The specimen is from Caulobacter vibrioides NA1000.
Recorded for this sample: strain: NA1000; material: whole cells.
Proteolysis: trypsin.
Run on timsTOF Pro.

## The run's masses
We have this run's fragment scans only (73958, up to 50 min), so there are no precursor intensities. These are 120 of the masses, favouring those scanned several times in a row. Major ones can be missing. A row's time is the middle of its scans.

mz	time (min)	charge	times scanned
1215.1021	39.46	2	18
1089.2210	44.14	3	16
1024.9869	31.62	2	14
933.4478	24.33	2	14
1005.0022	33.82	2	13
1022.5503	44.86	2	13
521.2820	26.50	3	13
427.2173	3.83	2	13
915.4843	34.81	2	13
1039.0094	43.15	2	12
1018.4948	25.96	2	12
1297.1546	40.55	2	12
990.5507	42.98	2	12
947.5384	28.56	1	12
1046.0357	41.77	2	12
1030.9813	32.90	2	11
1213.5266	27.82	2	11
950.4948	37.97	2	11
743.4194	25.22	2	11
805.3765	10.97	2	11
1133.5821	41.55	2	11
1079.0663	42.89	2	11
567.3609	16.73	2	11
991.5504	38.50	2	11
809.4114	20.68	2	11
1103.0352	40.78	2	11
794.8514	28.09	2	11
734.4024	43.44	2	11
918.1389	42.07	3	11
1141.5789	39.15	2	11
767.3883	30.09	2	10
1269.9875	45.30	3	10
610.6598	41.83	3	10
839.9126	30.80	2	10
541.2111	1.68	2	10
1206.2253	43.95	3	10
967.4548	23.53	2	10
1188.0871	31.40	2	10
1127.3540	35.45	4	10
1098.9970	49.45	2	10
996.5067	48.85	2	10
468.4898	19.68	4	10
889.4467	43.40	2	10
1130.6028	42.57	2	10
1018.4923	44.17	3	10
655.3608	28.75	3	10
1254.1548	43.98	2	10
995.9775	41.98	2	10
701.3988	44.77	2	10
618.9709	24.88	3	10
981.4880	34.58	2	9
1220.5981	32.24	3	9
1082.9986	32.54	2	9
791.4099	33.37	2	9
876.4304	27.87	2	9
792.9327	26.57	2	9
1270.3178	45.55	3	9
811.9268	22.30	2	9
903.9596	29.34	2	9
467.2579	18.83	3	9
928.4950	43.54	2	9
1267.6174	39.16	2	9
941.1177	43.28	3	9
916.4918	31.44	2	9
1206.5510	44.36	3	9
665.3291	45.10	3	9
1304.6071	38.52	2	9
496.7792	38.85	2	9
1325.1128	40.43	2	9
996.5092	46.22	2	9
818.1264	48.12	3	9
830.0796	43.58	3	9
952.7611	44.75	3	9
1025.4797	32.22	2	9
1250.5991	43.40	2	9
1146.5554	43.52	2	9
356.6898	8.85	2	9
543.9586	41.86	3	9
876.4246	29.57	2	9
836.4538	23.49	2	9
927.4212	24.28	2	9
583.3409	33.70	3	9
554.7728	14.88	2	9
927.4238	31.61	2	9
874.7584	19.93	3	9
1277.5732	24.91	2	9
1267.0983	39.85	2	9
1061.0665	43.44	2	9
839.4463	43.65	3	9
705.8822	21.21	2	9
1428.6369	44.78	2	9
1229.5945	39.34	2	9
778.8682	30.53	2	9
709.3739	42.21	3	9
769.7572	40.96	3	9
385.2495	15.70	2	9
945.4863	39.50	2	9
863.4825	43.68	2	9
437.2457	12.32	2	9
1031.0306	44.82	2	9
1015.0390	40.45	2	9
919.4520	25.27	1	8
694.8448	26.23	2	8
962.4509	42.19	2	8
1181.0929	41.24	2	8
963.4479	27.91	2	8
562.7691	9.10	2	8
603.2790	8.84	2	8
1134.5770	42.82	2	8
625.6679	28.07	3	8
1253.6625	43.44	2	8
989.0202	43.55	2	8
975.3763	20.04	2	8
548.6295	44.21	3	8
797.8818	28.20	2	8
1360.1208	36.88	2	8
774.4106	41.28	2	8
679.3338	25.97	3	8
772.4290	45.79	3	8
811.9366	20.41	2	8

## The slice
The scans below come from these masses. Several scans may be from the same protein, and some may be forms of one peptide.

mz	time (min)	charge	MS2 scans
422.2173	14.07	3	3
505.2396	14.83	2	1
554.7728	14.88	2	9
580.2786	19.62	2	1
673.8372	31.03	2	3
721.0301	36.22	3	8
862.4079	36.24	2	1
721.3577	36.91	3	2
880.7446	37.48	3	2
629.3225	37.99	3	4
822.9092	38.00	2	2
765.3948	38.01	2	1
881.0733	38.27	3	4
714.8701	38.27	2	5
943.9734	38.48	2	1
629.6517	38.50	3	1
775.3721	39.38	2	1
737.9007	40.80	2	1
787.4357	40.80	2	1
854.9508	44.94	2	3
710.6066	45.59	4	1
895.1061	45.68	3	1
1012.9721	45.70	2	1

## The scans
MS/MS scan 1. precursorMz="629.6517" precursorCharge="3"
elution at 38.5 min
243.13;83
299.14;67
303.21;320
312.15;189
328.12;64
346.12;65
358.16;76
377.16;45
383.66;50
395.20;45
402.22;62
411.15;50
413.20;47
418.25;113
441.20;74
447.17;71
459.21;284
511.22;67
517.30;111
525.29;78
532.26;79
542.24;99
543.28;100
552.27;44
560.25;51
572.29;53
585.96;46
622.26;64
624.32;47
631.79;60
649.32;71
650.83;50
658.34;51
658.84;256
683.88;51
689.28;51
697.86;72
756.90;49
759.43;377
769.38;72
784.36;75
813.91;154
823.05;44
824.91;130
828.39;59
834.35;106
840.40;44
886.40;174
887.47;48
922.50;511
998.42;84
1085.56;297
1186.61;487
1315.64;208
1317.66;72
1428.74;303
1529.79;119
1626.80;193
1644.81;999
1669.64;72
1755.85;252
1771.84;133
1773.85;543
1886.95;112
What each peak is:
303.21: y2
418.25: y3
517.30: y4
759.43: y6
922.50: y7
1085.56: y8
543.28: y8^2
1186.61: y9
1315.64: y10
658.34: y10^2
1428.74: y11
1529.79: y12
1644.81: y13
1773.85: y14
243.13: b2
358.16: b3
459.21: b4
572.29: b5
649.32: y10-18^2
756.90: y12-17^2
1626.80: y13-18
813.91: y13-18^2
1755.85: y14-18
441.20: b4-18
784.36: b7-18
1886.95: p
328.12: internal Q(+0.98)DT-18
346.12: internal Q(+0.98)DT
First choice: LQ(+0.98)DTIETYYELVDKR - 0.95

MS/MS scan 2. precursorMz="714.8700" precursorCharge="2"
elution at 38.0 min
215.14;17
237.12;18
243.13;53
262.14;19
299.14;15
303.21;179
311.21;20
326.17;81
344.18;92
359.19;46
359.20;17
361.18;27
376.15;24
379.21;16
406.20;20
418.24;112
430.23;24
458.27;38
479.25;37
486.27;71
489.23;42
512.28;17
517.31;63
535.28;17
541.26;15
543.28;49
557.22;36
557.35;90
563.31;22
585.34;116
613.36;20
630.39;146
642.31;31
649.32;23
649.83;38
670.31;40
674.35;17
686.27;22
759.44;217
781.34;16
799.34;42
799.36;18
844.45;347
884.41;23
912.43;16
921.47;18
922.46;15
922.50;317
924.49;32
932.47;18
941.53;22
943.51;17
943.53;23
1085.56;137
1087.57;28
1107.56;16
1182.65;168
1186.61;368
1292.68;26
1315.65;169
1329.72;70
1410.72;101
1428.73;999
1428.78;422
Against scan 1, the neutral mass is about 458.21 Da lighter. The peaks in common include that scan's y3, y4, y6, y7, y8, y8^2, y9 and y10.
What each peak is:
303.21: y2
418.24: y3
517.31: y4
630.39: y5
759.44: y6
922.50: y7
1085.56: y8
543.28: y8^2
1186.61: y9
1315.65: y10
243.13: b2
344.18: b3
670.31: b5
799.34: b6
912.43: b7
613.36: y5-17
649.32: y10-18^2
326.17: b3-18
489.23: b4-18
781.34: b6-18
215.14: a2
642.31: a5
1428.73: p
406.20: internal YEL
First choice: IETYYELVDKR - 0.99

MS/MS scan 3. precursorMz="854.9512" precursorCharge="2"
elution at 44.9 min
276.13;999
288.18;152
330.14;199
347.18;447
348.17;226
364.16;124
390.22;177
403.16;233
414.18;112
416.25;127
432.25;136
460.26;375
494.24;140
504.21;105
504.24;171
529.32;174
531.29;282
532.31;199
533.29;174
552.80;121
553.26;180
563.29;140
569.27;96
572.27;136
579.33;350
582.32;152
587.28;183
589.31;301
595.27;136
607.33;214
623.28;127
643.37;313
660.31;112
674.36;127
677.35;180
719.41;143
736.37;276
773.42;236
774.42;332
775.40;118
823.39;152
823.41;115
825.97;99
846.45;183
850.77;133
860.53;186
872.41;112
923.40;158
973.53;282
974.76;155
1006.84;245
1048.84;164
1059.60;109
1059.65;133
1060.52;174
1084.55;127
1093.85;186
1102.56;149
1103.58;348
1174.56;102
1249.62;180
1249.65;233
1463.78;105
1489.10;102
What each peak is:
416.25: y3
531.29: y4
773.42: y6
973.53: y8
1102.56: y9
1249.65: y10
276.13: b2
347.18: b3
460.26: b4
607.33: b5
736.37: b6
823.39: b7
1084.55: y9-18
330.14: b3-17
589.31: b5-18
579.33: a5
846.45: p-17^2
First choice: FQALFESIELDQIR - 0.99

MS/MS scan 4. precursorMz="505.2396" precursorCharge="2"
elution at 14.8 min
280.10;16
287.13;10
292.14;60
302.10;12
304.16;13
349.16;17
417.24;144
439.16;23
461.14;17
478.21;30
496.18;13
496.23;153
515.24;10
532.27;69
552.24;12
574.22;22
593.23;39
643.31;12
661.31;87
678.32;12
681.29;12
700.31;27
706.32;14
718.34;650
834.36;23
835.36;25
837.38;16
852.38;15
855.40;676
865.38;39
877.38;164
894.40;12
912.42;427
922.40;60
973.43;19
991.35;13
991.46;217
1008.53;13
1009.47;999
What each peak is:
304.16: y2
417.24: y3
532.27: y4
661.31: y5
718.34: y6
855.40: y7
912.42: y8
292.14: b3
349.16: b4
478.21: b5
593.23: b6
706.32: b7
835.36: b8
287.13: y2-17
515.24: y4-17
643.31: y5-18
837.38: y7-18
894.40: y8-18
678.32: a7
496.23: p-18^2
1009.47: p
302.10: internal GED
439.16: internal HGED
First choice: PGHGEDLER - 0.99

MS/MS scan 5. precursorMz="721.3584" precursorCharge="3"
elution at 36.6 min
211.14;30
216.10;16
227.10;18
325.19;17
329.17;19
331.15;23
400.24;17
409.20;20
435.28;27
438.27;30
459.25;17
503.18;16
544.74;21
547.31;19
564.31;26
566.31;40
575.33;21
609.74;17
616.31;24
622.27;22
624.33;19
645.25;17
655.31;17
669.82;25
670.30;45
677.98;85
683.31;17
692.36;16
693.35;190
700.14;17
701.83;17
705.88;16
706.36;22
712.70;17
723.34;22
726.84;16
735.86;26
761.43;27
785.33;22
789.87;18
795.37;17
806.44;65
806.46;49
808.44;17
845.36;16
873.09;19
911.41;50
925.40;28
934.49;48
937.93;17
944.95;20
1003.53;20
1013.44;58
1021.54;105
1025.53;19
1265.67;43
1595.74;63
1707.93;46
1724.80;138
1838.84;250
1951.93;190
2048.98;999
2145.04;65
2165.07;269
What each peak is:
435.28: y3
564.31: y4
693.35: y5
806.44: y6
934.49: y7
1021.54: y8
1595.74: y13
1724.80: y14
1838.84: y15
1951.93: y16
2048.98: y17
211.14: b2
438.27: b4
1013.44: b9
937.93: b16^2
1003.53: y8-18
566.31: y9-18^2
789.87: y13-17^2
911.41: y15-17^2
669.82: b12-18^2
670.30: b12-17^2
726.84: b13-17^2
216.10: internal SQ
325.19: internal PLN
First choice: IPLNESQ(+0.98)DDKSQIEEFIR - 0.90

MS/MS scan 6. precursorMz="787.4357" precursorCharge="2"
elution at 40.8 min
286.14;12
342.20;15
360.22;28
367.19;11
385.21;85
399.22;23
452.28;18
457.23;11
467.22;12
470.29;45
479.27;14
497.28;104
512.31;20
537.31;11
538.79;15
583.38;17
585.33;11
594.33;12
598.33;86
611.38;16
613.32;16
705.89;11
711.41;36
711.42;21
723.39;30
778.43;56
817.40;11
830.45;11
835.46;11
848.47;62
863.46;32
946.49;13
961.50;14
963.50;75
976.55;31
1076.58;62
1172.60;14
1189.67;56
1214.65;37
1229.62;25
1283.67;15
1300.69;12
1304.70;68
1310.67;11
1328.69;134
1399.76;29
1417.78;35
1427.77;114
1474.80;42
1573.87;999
What each peak is:
360.22: y3
497.28: y4
598.33: y5
711.41: y6
848.47: y7
963.50: y8
1076.58: y9
538.79: y9^2
1189.67: y10
1304.70: y11
1417.78: y12
1474.80: y13
385.21: b4
611.38: b6
863.46: b8
976.55: b9
1214.65: b11
1328.69: b12
1427.77: b13
830.45: y7-18
1399.76: y12-18
367.19: b4-18
1310.67: b12-18
583.38: a6
778.43: p-18^2
1573.87: p
286.14: internal GLD
342.20: internal LDL
399.22: internal GLDL
457.23: internal DLLD
467.22: internal DHLT
First choice: VGLDLLDHLTHNVK - 0.99

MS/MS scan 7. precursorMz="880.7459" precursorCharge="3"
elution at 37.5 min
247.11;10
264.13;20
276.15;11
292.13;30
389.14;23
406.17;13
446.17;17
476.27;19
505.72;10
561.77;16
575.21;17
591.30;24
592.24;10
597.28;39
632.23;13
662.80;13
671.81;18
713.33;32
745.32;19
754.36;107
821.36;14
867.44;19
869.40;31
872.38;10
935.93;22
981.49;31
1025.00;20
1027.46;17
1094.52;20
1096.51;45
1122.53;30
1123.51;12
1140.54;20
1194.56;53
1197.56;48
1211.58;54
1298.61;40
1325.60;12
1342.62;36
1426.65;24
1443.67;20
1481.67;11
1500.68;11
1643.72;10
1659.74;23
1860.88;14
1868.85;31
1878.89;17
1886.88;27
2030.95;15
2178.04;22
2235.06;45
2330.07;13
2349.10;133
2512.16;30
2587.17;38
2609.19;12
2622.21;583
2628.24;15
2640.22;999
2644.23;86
What each peak is:
276.15: y2
476.27: y4
591.30: y5
754.36: y6
867.44: y7
981.49: y8
1096.51: y9
1197.56: y10
1298.61: y11
1500.68: y13
1878.89: y16
1025.00: y18^2
2178.04: y19
2235.06: y20
2349.10: y21
2512.16: y22
292.13: b2
406.17: b3
592.24: b5
1027.46: b9
1140.54: b10
1211.58: b11
1342.62: b12
671.81: b12^2
1443.67: b13
1659.74: b15
1886.88: b17
1860.88: y16-18
389.14: b3-17
446.17: b4-17
575.21: b5-17
632.23: b6-17
745.32: b7-17
872.38: b8-18
505.72: b9-17^2
1122.53: b10-18
1123.51: b10-17
561.77: b10-18^2
1194.56: b11-17
597.28: b11-18^2
1325.60: b12-17
662.80: b12-18^2
1426.65: b13-17
713.33: b13-18^2
821.36: b15-18^2
1868.85: b17-18
264.13: a2
2640.22: p
First choice: QYNGEGIQHLAMTTDNIYDTVEK - 0.99

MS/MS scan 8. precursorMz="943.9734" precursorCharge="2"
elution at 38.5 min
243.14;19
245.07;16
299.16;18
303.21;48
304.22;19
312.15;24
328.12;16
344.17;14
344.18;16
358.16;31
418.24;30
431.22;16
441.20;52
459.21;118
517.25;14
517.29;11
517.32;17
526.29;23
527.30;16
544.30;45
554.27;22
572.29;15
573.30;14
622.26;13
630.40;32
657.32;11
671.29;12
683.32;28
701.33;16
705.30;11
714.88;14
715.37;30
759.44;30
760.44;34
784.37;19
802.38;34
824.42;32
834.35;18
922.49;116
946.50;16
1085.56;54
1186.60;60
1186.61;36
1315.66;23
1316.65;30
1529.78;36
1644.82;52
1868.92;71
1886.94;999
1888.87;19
The same neutral mass as scan 1, in a different charge state and at about the same time. The peaks in common include scan 1's y3, y6, y7, y8, y9, y10, y12 and y13.
What each peak is:
303.21: y2
418.24: y3
630.40: y5
759.44: y6
922.49: y7
1085.56: y8
1186.61: y9
1315.66: y10
714.88: y11^2
1529.78: y12
1644.82: y13
243.14: b2
358.16: b3
459.21: b4
572.29: b5
701.33: b6
802.38: b7
441.20: b4-18
554.27: b5-18
683.32: b6-18
784.37: b7-18
544.30: a5
1886.94: p
344.18: internal TIE
1316.65: y10 isotope
First choice: LQ(+0.98)DTIETYYELVDKR - 0.95

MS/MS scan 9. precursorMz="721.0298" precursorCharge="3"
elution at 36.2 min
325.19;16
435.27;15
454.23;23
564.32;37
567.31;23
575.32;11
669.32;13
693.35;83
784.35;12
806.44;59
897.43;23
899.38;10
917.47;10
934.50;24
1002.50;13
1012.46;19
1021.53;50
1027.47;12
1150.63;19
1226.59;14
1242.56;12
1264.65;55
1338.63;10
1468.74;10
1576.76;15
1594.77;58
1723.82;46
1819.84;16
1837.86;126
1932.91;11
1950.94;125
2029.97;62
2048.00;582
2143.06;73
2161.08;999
Against scan 5, this peptide measures about 0.99 Da lighter. The peaks in common include that scan's y3, y4, y5, y6, y7 and y8. Moved by the same mass: that scan's b9 to 1012.46, y13 to 1594.77, y14 to 1723.82, y15 to 1837.86, y16 to 1950.94.
What each peak is:
435.27: y3
564.32: y4
693.35: y5
806.44: y6
934.50: y7
1021.53: y8
575.32: y9^2
1264.65: y10
1594.77: y13
1723.82: y14
1837.86: y15
1950.94: y16
2048.00: y17
567.31: b5
897.43: b8
1012.46: b9
1468.74: b13
917.47: y7-17
1576.76: y13-18
1819.84: y15-18
1932.91: y16-18
2029.97: y17-18
1338.63: b12-17
669.32: b12-18^2
2161.08: p
325.19: internal PLN
454.23: internal PLNE
First choice: IPLNESQDDKSQIEEFIR - 0.99

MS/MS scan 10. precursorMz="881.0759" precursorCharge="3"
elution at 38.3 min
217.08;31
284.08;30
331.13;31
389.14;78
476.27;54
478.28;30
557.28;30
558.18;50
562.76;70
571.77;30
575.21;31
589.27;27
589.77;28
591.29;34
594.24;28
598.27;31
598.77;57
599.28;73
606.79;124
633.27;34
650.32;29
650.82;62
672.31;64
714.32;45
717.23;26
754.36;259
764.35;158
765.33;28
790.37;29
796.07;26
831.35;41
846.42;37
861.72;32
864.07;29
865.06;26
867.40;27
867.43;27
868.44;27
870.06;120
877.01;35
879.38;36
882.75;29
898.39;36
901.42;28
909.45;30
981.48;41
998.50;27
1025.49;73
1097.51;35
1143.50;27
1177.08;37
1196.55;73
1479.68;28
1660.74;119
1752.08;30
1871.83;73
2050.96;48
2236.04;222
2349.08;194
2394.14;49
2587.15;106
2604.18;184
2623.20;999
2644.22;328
Relative to scan 7, the neutral mass is about 0.99 Da heavier. Recurring here: that scan's y4, y5, y6, y7 and y8. Shifted by that mass, divided by the ion's charge: scan 7's b12^2 to 672.31, b15 to 1660.74, y18^2 to 1025.49, y20 to 2236.04.
What each peak is:
476.27: y4
591.29: y5
754.36: y6
867.43: y7
981.48: y8
599.28: y10^2
1025.49: y18^2
2236.04: y20
606.79: b11^2
672.31: b12^2
1660.74: b15
867.40: y15-17^2
389.14: b3-17
575.21: b5-17
562.76: b10-17^2
598.27: b11-17^2
714.32: b13-17^2
764.35: b14-18^2
879.38: b16-17^2
2349.08: b21-17
868.44: y7 isotope
First choice: QYNGEGIQ(+0.98)HLAMTTDNIYDTVEK - 0.65 or QYN(+0.98)GEGIQHLAMTTDNIYDTVEK - 0.10 or Q(+0.98)YNGEGIQHLAMTTDNIYDTVEK - 0.05 or other - 0.20
These differ only in where the modification sits.

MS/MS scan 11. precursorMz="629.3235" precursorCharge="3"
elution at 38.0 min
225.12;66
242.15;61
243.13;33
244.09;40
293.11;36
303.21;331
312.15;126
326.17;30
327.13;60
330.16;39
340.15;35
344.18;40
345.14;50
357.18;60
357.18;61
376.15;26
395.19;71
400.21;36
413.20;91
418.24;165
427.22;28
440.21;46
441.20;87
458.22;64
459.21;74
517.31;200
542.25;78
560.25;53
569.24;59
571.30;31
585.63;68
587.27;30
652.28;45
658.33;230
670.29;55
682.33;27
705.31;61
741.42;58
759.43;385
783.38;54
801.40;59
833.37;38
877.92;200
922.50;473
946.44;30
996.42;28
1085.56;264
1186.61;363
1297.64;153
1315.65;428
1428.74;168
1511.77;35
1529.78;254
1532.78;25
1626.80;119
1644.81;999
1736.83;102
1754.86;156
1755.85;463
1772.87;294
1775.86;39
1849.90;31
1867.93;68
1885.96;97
Compared with scan 8, the neutral mass is about 0.98 Da lighter. Shared peaks include that scan's y3, y6, y7, y8, y9, y10, y12 and y13. Moved by the same mass: that scan's b2 to 242.15, b3 to 357.18, b4 to 458.22, b5 to 571.30, b7 to 801.40.
What each peak is:
303.21: y2
418.24: y3
517.31: y4
759.43: y6
922.50: y7
1085.56: y8
1186.61: y9
1315.65: y10
658.33: y10^2
1428.74: y11
1529.78: y12
1644.81: y13
1772.87: y14
242.15: b2
357.18: b3
458.22: b4
571.30: b5
801.40: b7
741.42: y6-18
1297.64: y10-18
1511.77: y12-18
1626.80: y13-18
1754.86: y14-18
1755.85: y14-17
877.92: y14-18^2
225.12: b2-17
340.15: b3-17
440.21: b4-18
441.20: b4-17
682.33: b6-18
783.38: b7-18
1885.96: p
243.13: internal IE
244.09: internal QD
293.11: internal YE
312.15: internal DTI-18
326.17: internal TIE-18
327.13: internal QDT-18
330.16: internal DTI
344.18: internal TIE
345.14: internal QDT
459.21: internal DTIE
First choice: LQDTIETYYELVDKR - 0.99

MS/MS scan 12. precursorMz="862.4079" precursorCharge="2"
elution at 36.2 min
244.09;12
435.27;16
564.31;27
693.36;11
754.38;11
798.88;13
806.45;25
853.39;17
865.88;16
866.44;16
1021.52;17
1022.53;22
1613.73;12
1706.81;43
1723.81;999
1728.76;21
Relative to scan 9, this peptide measures about 437.27 Da lighter. Shared peaks include that scan's y3, y4, y5, y6 and y8.
What each peak is:
435.27: y3
564.31: y4
693.36: y5
806.45: y6
1021.52: y8
754.38: y12^2
853.39: p-18^2
1723.81: p
1022.53: y8 isotope
First choice: ESQDDKSQIEEFIR - 0.90

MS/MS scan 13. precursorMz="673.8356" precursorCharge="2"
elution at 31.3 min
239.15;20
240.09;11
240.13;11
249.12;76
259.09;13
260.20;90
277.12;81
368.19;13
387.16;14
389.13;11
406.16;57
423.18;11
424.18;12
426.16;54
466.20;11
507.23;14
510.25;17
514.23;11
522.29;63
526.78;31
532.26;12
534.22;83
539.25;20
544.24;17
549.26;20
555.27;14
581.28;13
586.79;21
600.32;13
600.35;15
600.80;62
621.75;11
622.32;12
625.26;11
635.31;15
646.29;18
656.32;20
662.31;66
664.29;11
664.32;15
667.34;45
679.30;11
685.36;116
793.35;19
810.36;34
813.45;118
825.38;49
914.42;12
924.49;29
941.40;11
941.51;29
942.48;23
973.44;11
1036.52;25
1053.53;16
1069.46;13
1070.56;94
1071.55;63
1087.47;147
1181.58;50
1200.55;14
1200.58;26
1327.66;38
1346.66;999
What each peak is:
260.20: y2
522.29: y4
685.36: y5
813.45: y6
941.51: y7
1070.56: y8
277.12: b2
406.16: b3
534.22: b4
662.31: b5
825.38: b6
1087.47: b8
544.24: b8^2
1200.55: b9
667.34: y5-18
924.49: y7-17
1053.53: y8-17
526.78: y8-18^2
1181.58: y9-18
1069.46: b8-18
249.12: a2
1346.66: p
426.16: internal YFD
539.25: internal YFDI
549.26: internal EQKY
First choice: FEEQKYFDIK - 0.99

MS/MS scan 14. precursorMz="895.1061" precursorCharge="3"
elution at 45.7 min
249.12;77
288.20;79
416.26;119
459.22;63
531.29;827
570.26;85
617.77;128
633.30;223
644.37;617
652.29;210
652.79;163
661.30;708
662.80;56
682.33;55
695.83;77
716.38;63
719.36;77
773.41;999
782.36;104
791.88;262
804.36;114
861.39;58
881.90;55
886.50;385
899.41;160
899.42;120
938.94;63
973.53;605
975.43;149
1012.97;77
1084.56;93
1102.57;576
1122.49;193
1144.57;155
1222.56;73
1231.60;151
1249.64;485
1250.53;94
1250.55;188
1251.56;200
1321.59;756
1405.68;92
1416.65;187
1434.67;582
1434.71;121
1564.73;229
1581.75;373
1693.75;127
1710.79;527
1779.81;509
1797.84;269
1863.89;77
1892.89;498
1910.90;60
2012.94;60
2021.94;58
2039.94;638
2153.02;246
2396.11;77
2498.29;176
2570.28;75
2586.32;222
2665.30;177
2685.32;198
Relative to scan 3, this peptide measures about 974.41 Da heavier. The peaks in common include that scan's y3, y4, y6, y8, y9 and y10. Shifted by that mass: scan 3's b2 to 1250.55 (b12 here), b3 to 1321.59 (b13 here), b4 to 1434.67 (b14 here), b5 to 1581.75 (b15 here), b6 to 1710.79 (b16 here).
What each peak is:
288.20: y2
416.26: y3
531.29: y4
644.37: y5
773.41: y6
886.50: y7
973.53: y8
1102.57: y9
1249.64: y10
633.30: b6
804.36: b8
861.39: b9
975.43: b10
1122.49: b11
1250.55: b12
1321.59: b13
661.30: b13^2
1434.67: b14
1581.75: b15
1710.79: b16
1797.84: b17
899.41: b17^2
1910.90: b18
2039.94: b19
2153.02: b20
2396.11: b22
1084.56: y9-18
652.29: b13-18^2
652.79: b13-17^2
1416.65: b14-18
1564.73: b15-17
782.36: b15-18^2
1693.75: b16-17
1779.81: b17-18
1892.89: b18-18
2021.94: b19-18
1222.56: a12
1251.56: b12 isotope
First choice: KGNEGFGNGNFQALFESIELDQIR - 0.99

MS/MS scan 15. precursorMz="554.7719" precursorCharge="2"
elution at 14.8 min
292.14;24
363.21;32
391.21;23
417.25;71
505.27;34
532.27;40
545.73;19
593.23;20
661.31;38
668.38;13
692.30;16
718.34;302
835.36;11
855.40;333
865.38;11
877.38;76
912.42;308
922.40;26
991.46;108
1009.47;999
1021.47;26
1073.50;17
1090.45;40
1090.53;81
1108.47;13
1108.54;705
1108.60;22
Against scan 4, the neutral mass is about 99.06 Da heavier. Shared peaks include scan 4's y3, y4, y5, y6, y7 and y8. Moved by the same mass: that scan's b3 to 391.21 (b4 here), b6 to 692.30 (b7 here).
What each peak is:
417.25: y3
532.27: y4
661.31: y5
718.34: y6
855.40: y7
912.42: y8
1009.47: y9
391.21: b4
692.30: b7
991.46: y9-18
363.21: a4
1108.54: p
292.14: internal PGH
593.23: internal PGHGED
First choice: VPGHGEDLER - 0.99

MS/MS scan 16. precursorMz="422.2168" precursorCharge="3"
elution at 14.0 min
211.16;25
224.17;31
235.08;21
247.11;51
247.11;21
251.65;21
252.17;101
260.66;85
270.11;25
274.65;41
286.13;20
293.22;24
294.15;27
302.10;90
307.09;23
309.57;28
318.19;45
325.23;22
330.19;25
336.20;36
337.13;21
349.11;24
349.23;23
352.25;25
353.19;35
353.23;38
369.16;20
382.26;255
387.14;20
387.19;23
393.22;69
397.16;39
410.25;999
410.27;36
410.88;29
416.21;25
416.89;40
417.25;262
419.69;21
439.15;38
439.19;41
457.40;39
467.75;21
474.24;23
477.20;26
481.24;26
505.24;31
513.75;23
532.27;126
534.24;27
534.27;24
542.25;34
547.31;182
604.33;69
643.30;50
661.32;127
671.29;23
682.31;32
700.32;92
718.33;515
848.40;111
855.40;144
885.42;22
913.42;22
Relative to scan 15, this peptide measures about 156.10 Da heavier. Shared peaks include scan 15's y3, y4, y5, y6 and y7. Moved by the same mass: that scan's b4 to 547.31 (b5 here), b7 to 848.40 (b8 here).
What each peak is:
417.25: y3
532.27: y4
661.32: y5
718.33: y6
855.40: y7
505.24: y9^2
353.23: b3
410.25: b4
547.31: b5
604.33: b6
848.40: b8
481.24: b9^2
643.30: y5-18
700.32: y6-18
419.69: y7-17^2
336.20: b3-17
393.22: b4-17
294.15: b6-17^2
325.23: a3
382.26: a4
416.21: p-18^3
439.15: internal HGED
First choice: RVPGHGEDLER - 0.99

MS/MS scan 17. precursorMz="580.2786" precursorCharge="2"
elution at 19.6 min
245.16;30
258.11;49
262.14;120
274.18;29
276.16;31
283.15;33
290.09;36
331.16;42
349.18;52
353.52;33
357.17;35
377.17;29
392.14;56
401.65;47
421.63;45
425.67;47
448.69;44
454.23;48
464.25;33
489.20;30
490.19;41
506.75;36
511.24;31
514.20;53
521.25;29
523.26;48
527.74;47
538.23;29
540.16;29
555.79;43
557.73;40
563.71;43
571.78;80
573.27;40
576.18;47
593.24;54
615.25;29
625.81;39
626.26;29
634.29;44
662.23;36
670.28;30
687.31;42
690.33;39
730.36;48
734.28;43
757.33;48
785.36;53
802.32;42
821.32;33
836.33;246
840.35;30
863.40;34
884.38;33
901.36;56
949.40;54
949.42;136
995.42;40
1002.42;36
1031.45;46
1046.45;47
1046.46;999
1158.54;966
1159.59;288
Against scan 5, the neutral mass is about 1002.51 Da lighter. Moved by the same mass: scan 5's y13 to 593.24 (y5 here), y15 to 836.33 (y7 here), y16 to 949.42 (y8 here), y17 to 1046.46 (y9 here).
What each peak is:
262.14: y2
377.17: y3
593.24: y5
836.33: y7
949.42: y8
1046.46: y9
995.42: b9-18
454.23: internal PLNE
First choice: IPLNESQ(+0.98)DDK - 0.90 or IPLN(+0.98)ESQDDK - 0.05
These differ only in where the modification sits.

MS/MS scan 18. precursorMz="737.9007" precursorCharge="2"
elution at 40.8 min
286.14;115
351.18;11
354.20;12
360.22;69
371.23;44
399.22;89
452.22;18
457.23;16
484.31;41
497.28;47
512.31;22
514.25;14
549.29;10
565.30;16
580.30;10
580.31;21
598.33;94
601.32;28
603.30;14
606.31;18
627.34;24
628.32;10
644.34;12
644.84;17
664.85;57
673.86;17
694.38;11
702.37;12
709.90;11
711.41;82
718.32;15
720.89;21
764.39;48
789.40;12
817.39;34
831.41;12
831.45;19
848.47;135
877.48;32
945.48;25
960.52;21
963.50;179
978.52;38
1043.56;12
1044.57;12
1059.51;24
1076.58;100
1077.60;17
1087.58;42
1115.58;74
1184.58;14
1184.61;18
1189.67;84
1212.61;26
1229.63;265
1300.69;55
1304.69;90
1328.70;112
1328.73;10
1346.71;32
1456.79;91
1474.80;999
Relative to scan 6, this peptide measures about 99.07 Da lighter. Shared peaks include that scan's y4, y5, y6, y7, y8, y9, y10 and y11. Shifted by that mass: scan 6's b4 to 286.14 (b3 here), b6 to 512.31 (b5 here), b8 to 764.39 (b7 here), b9 to 877.48 (b8 here), b11 to 1115.58 (b10 here).
What each peak is:
360.22: y3
497.28: y4
598.33: y5
711.41: y6
848.47: y7
963.50: y8
1076.58: y9
1189.67: y10
1304.69: y11
286.14: b3
399.22: b4
512.31: b5
627.34: b6
764.39: b7
877.48: b8
978.52: b9
1115.58: b10
1229.63: b11
1328.70: b12
664.85: b12^2
694.38: y6-17
831.45: y7-17
644.34: y11-17^2
960.52: b9-18
549.29: b10-18^2
606.31: b11-18^2
371.23: a4
484.31: a5
1087.58: a10
1300.69: a12
1474.80: p
351.18: internal HNV
452.22: internal THNV
457.23: internal DLLD
644.84: y11-17^2 isotope
First choice: GLDLLDHLTHNVK - 0.99

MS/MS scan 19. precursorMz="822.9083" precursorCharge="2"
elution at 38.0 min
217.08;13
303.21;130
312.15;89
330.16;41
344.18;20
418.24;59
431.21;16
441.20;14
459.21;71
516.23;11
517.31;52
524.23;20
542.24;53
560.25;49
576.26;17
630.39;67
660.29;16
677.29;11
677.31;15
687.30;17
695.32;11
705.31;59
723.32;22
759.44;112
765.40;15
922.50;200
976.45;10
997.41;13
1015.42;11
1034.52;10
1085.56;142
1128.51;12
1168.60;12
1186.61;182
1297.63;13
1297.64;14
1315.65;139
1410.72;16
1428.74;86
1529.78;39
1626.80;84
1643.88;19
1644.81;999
Against scan 2, this peptide measures about 216.08 Da heavier. The peaks in common include scan 2's y3, y4, y5, y6, y7, y8, y9 and y10. Shifted by that mass: that scan's b2 to 459.21 (b4 here), b3 to 560.25 (b5 here), b6 to 1015.42 (b8 here), b7 to 1128.51 (b9 here).
What each peak is:
303.21: y2
418.24: y3
517.31: y4
630.39: y5
759.44: y6
922.50: y7
1085.56: y8
1186.61: y9
1315.65: y10
1428.74: y11
1529.78: y12
217.08: b2
330.16: b3
459.21: b4
560.25: b5
723.32: b6
1015.42: b8
1128.51: b9
1168.60: y9-18
1297.64: y10-18
1410.72: y11-18
312.15: b3-18
441.20: b4-18
542.24: b5-18
705.31: b6-18
997.41: b8-18
431.21: a4
695.32: a6
1644.81: p
344.18: internal TIE
First choice: DTIETYYELVDKR - 0.99

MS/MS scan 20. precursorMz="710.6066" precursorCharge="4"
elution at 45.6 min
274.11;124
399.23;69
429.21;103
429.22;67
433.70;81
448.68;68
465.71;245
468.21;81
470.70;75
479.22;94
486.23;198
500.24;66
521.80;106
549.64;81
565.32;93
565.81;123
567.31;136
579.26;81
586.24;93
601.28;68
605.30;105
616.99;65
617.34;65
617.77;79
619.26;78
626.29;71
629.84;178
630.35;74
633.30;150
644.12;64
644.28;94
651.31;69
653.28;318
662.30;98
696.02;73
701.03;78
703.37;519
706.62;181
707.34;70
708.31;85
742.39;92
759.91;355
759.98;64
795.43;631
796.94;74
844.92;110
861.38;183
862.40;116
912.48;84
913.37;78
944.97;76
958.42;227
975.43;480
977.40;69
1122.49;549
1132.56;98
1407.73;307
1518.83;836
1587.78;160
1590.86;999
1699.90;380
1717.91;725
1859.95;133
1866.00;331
Relative to scan 14, this peptide measures about 156.10 Da heavier. The peaks in common include that scan's b6, b9, b10 and b11.
What each peak is:
521.80: y8^2
565.32: y9^2
629.84: y10^2
703.37: y11^2
1518.83: y12
759.91: y12^2
795.43: y13^2
1717.91: y14
429.21: b4
486.23: b5
633.30: b6
861.38: b9
975.43: b10
1122.49: b11
912.48: y7-17
1699.90: y14-18
468.21: b5-18
479.22: b10-18^2
605.30: a6
First choice: KGNEGFGNGNFQALFESIELDQIRR - 0.99

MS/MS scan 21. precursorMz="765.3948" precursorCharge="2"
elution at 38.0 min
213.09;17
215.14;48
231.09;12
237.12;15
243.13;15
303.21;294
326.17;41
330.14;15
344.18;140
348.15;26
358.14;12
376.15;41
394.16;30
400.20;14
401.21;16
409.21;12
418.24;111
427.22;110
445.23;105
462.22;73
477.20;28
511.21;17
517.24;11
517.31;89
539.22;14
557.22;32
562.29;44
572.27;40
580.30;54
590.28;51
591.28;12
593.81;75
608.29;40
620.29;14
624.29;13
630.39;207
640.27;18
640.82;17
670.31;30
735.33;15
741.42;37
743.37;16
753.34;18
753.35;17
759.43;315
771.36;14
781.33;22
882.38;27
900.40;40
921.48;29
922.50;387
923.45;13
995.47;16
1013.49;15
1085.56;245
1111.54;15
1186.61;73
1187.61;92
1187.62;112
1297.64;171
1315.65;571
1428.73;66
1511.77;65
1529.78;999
Compared with scan 2, the neutral mass is about 101.05 Da heavier. The peaks in common include scan 2's y3, y4, y5, y6, y7, y8, y9 and y10. Shifted by that mass: that scan's b2 to 344.18 (b3 here), b3 to 445.23 (b4 here), b5 to 771.36 (b6 here), b6 to 900.40 (b7 here), b7 to 1013.49 (b8 here).
What each peak is:
303.21: y2
418.24: y3
517.31: y4
630.39: y5
759.43: y6
922.50: y7
1085.56: y8
1186.61: y9
593.81: y9^2
1315.65: y10
1428.73: y11
215.14: b2
344.18: b3
445.23: b4
608.29: b5
771.36: b6
900.40: b7
1013.49: b8
1297.64: y10-18
326.17: b3-18
427.22: b4-18
590.28: b5-18
882.38: b7-18
995.47: b8-18
580.30: a5
1529.78: p
243.13: internal IE
376.15: internal ETY-18
394.16: internal ETY
557.22: internal ETYY
1187.61: y9 isotope
First choice: TIETYYELVDKR - 0.99

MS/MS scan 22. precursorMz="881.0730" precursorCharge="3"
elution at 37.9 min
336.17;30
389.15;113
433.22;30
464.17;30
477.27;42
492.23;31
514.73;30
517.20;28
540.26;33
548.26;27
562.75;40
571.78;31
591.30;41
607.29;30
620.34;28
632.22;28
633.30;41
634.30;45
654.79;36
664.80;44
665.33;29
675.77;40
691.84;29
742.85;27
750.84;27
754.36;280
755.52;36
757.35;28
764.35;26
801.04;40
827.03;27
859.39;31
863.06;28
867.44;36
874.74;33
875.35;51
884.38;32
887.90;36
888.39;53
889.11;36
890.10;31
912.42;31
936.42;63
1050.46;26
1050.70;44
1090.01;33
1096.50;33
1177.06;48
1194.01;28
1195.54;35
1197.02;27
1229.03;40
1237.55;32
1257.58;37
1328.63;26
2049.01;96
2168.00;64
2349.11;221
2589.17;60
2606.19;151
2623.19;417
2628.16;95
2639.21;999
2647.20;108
Relative to scan 7, this peptide measures about 0.98 Da heavier. Recurring here: scan 7's y5, y6, y7 and y9.
What each peak is:
591.30: y5
754.36: y6
867.44: y7
1096.50: y9
750.84: y13^2
2049.01: y18
464.17: b4
514.73: b9^2
887.90: b16^2
540.26: y9-17^2
389.15: b3-18
632.22: b6-18
562.75: b10-17^2
1195.54: b11-17
764.35: b14-18^2
First choice: QYN(+0.98)GEGIQHLAMTTDNIYDTVEK - 0.70 or QYNGEGIQ(+0.98)HLAMTTDNIYDTVEK - 0.10 or Q(+0.98)YNGEGIQHLAMTTDNIYDTVEK - 0.05
These differ only in where the modification sits.

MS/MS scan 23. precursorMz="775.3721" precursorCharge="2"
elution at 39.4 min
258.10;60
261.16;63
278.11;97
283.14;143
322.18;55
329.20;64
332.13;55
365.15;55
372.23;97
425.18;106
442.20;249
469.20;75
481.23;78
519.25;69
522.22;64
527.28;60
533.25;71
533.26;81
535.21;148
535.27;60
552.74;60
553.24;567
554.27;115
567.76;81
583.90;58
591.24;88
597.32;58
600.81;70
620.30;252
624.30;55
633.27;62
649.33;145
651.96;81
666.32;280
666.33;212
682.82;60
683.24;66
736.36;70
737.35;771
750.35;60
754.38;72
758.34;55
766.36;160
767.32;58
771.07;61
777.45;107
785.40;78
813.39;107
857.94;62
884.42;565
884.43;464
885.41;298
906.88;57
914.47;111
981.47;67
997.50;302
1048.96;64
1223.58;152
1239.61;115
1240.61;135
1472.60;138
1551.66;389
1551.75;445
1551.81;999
What each peak is:
533.26: y4
737.35: y6
884.42: y7
997.50: y8
1239.61: y10
620.30: y10^2
425.18: b3
553.24: b4
666.32: b5
813.39: b6
554.27: y9-18^2
283.14: a2
766.36: p-18^2
1240.61: y10 isotope
First choice: FYNQIFGFEEQK - 0.99

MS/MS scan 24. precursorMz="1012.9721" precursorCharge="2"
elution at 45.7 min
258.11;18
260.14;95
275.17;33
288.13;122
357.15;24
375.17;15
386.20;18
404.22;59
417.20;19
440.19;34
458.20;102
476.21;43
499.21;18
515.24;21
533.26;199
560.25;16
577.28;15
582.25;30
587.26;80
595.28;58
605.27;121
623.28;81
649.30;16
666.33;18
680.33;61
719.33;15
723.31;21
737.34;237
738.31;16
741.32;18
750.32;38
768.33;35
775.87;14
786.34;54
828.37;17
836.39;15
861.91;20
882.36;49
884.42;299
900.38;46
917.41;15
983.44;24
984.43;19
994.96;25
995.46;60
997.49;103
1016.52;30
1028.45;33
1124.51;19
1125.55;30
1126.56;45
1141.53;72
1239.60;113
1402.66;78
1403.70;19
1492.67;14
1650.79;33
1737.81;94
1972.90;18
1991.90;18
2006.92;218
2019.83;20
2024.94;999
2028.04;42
Relative to scan 23, this peptide measures about 475.20 Da heavier. Recurring here: that scan's y4, y6, y7, y8 and y10. Shifted by that mass: scan 23's b3 to 900.38 (b7 here), b4 to 1028.45 (b8 here), b5 to 1141.53 (b9 here).
What each peak is:
275.17: y2
404.22: y3
533.26: y4
680.33: y5
737.34: y6
884.42: y7
997.49: y8
1125.55: y9
1239.60: y10
1402.66: y11
1650.79: y13
1737.81: y14
288.13: b2
375.17: b3
476.21: b4
623.28: b5
786.34: b6
900.38: b7
1028.45: b8
1141.53: b9
1492.67: b12
386.20: y3-18
515.24: y4-18
719.33: y6-18
357.15: b3-18
458.20: b4-18
605.27: b5-18
768.33: b6-18
1124.51: b9-17
260.14: a2
595.28: a5
2024.94: p
499.21: internal STFY
First choice: TWSTFYNQIFGFEEQK - 0.99

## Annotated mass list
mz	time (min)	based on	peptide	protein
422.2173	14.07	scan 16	RVPGHGEDLER	4-hydroxyphenylpyruvate dioxygenase (A0A0H3CB33)
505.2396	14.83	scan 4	PGHGEDLER	4-hydroxyphenylpyruvate dioxygenase (A0A0H3CB33)
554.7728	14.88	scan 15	VPGHGEDLER	4-hydroxyphenylpyruvate dioxygenase (A0A0H3CB33)
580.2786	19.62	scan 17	IPLNESQ(+0.98)DDK (site uncertain)	4-hydroxyphenylpyruvate dioxygenase (A0A0H3CB33)
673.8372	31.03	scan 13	FEEQKYFDIK	4-hydroxyphenylpyruvate dioxygenase (A0A0H3CB33)
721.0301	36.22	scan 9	IPLNESQDDKSQIEEFIR	4-hydroxyphenylpyruvate dioxygenase (A0A0H3CB33)
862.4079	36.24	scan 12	ESQDDKSQIEEFIR	4-hydroxyphenylpyruvate dioxygenase (A0A0H3CB33)
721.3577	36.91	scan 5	IPLNESQ(+0.98)DDKSQIEEFIR	4-hydroxyphenylpyruvate dioxygenase (A0A0H3CB33)
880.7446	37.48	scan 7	QYNGEGIQHLAMTTDNIYDTVEK	4-hydroxyphenylpyruvate dioxygenase (A0A0H3CB33)
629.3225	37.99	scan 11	LQDTIETYYELVDKR	4-hydroxyphenylpyruvate dioxygenase (A0A0H3CB33)
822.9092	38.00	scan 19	DTIETYYELVDKR	4-hydroxyphenylpyruvate dioxygenase (A0A0H3CB33)
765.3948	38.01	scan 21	TIETYYELVDKR	4-hydroxyphenylpyruvate dioxygenase (A0A0H3CB33)
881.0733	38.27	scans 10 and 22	QYN(+0.98)GEGIQHLAMTTDNIYDTVEK (site uncertain)	4-hydroxyphenylpyruvate dioxygenase (A0A0H3CB33)
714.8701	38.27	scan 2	IETYYELVDKR	4-hydroxyphenylpyruvate dioxygenase (A0A0H3CB33)
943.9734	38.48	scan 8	LQ(+0.98)DTIETYYELVDKR	4-hydroxyphenylpyruvate dioxygenase (A0A0H3CB33)
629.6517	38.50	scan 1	LQ(+0.98)DTIETYYELVDKR	4-hydroxyphenylpyruvate dioxygenase (A0A0H3CB33)
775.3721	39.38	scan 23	FYNQIFGFEEQK	4-hydroxyphenylpyruvate dioxygenase (A0A0H3CB33)
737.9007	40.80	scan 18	GLDLLDHLTHNVK	4-hydroxyphenylpyruvate dioxygenase (A0A0H3CB33)
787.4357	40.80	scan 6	VGLDLLDHLTHNVK	4-hydroxyphenylpyruvate dioxygenase (A0A0H3CB33)
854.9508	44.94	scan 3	FQALFESIELDQIR	4-hydroxyphenylpyruvate dioxygenase (A0A0H3CB33)
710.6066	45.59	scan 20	KGNEGFGNGNFQALFESIELDQIRR	4-hydroxyphenylpyruvate dioxygenase (A0A0H3CB33)
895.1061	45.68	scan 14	KGNEGFGNGNFQALFESIELDQIR	4-hydroxyphenylpyruvate dioxygenase (A0A0H3CB33)
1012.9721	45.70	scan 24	TWSTFYNQIFGFEEQK	4-hydroxyphenylpyruvate dioxygenase (A0A0H3CB33)

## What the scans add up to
- Scans 1, 2, 3, 4, 5, 6, 7, 8, 9, 11, 12, 13, 14, 15, 16, 17, 18, 19, 20, 21, 22, 23 and 24: 19 peptides of 4-hydroxyphenylpyruvate dioxygenase (CCNA_02616, A0A0H3CB33). These scans cover residues 157-170, 176-196, 216-256, 264-288 and 326-350 of its 357 residues. Scan 10 may belong here too.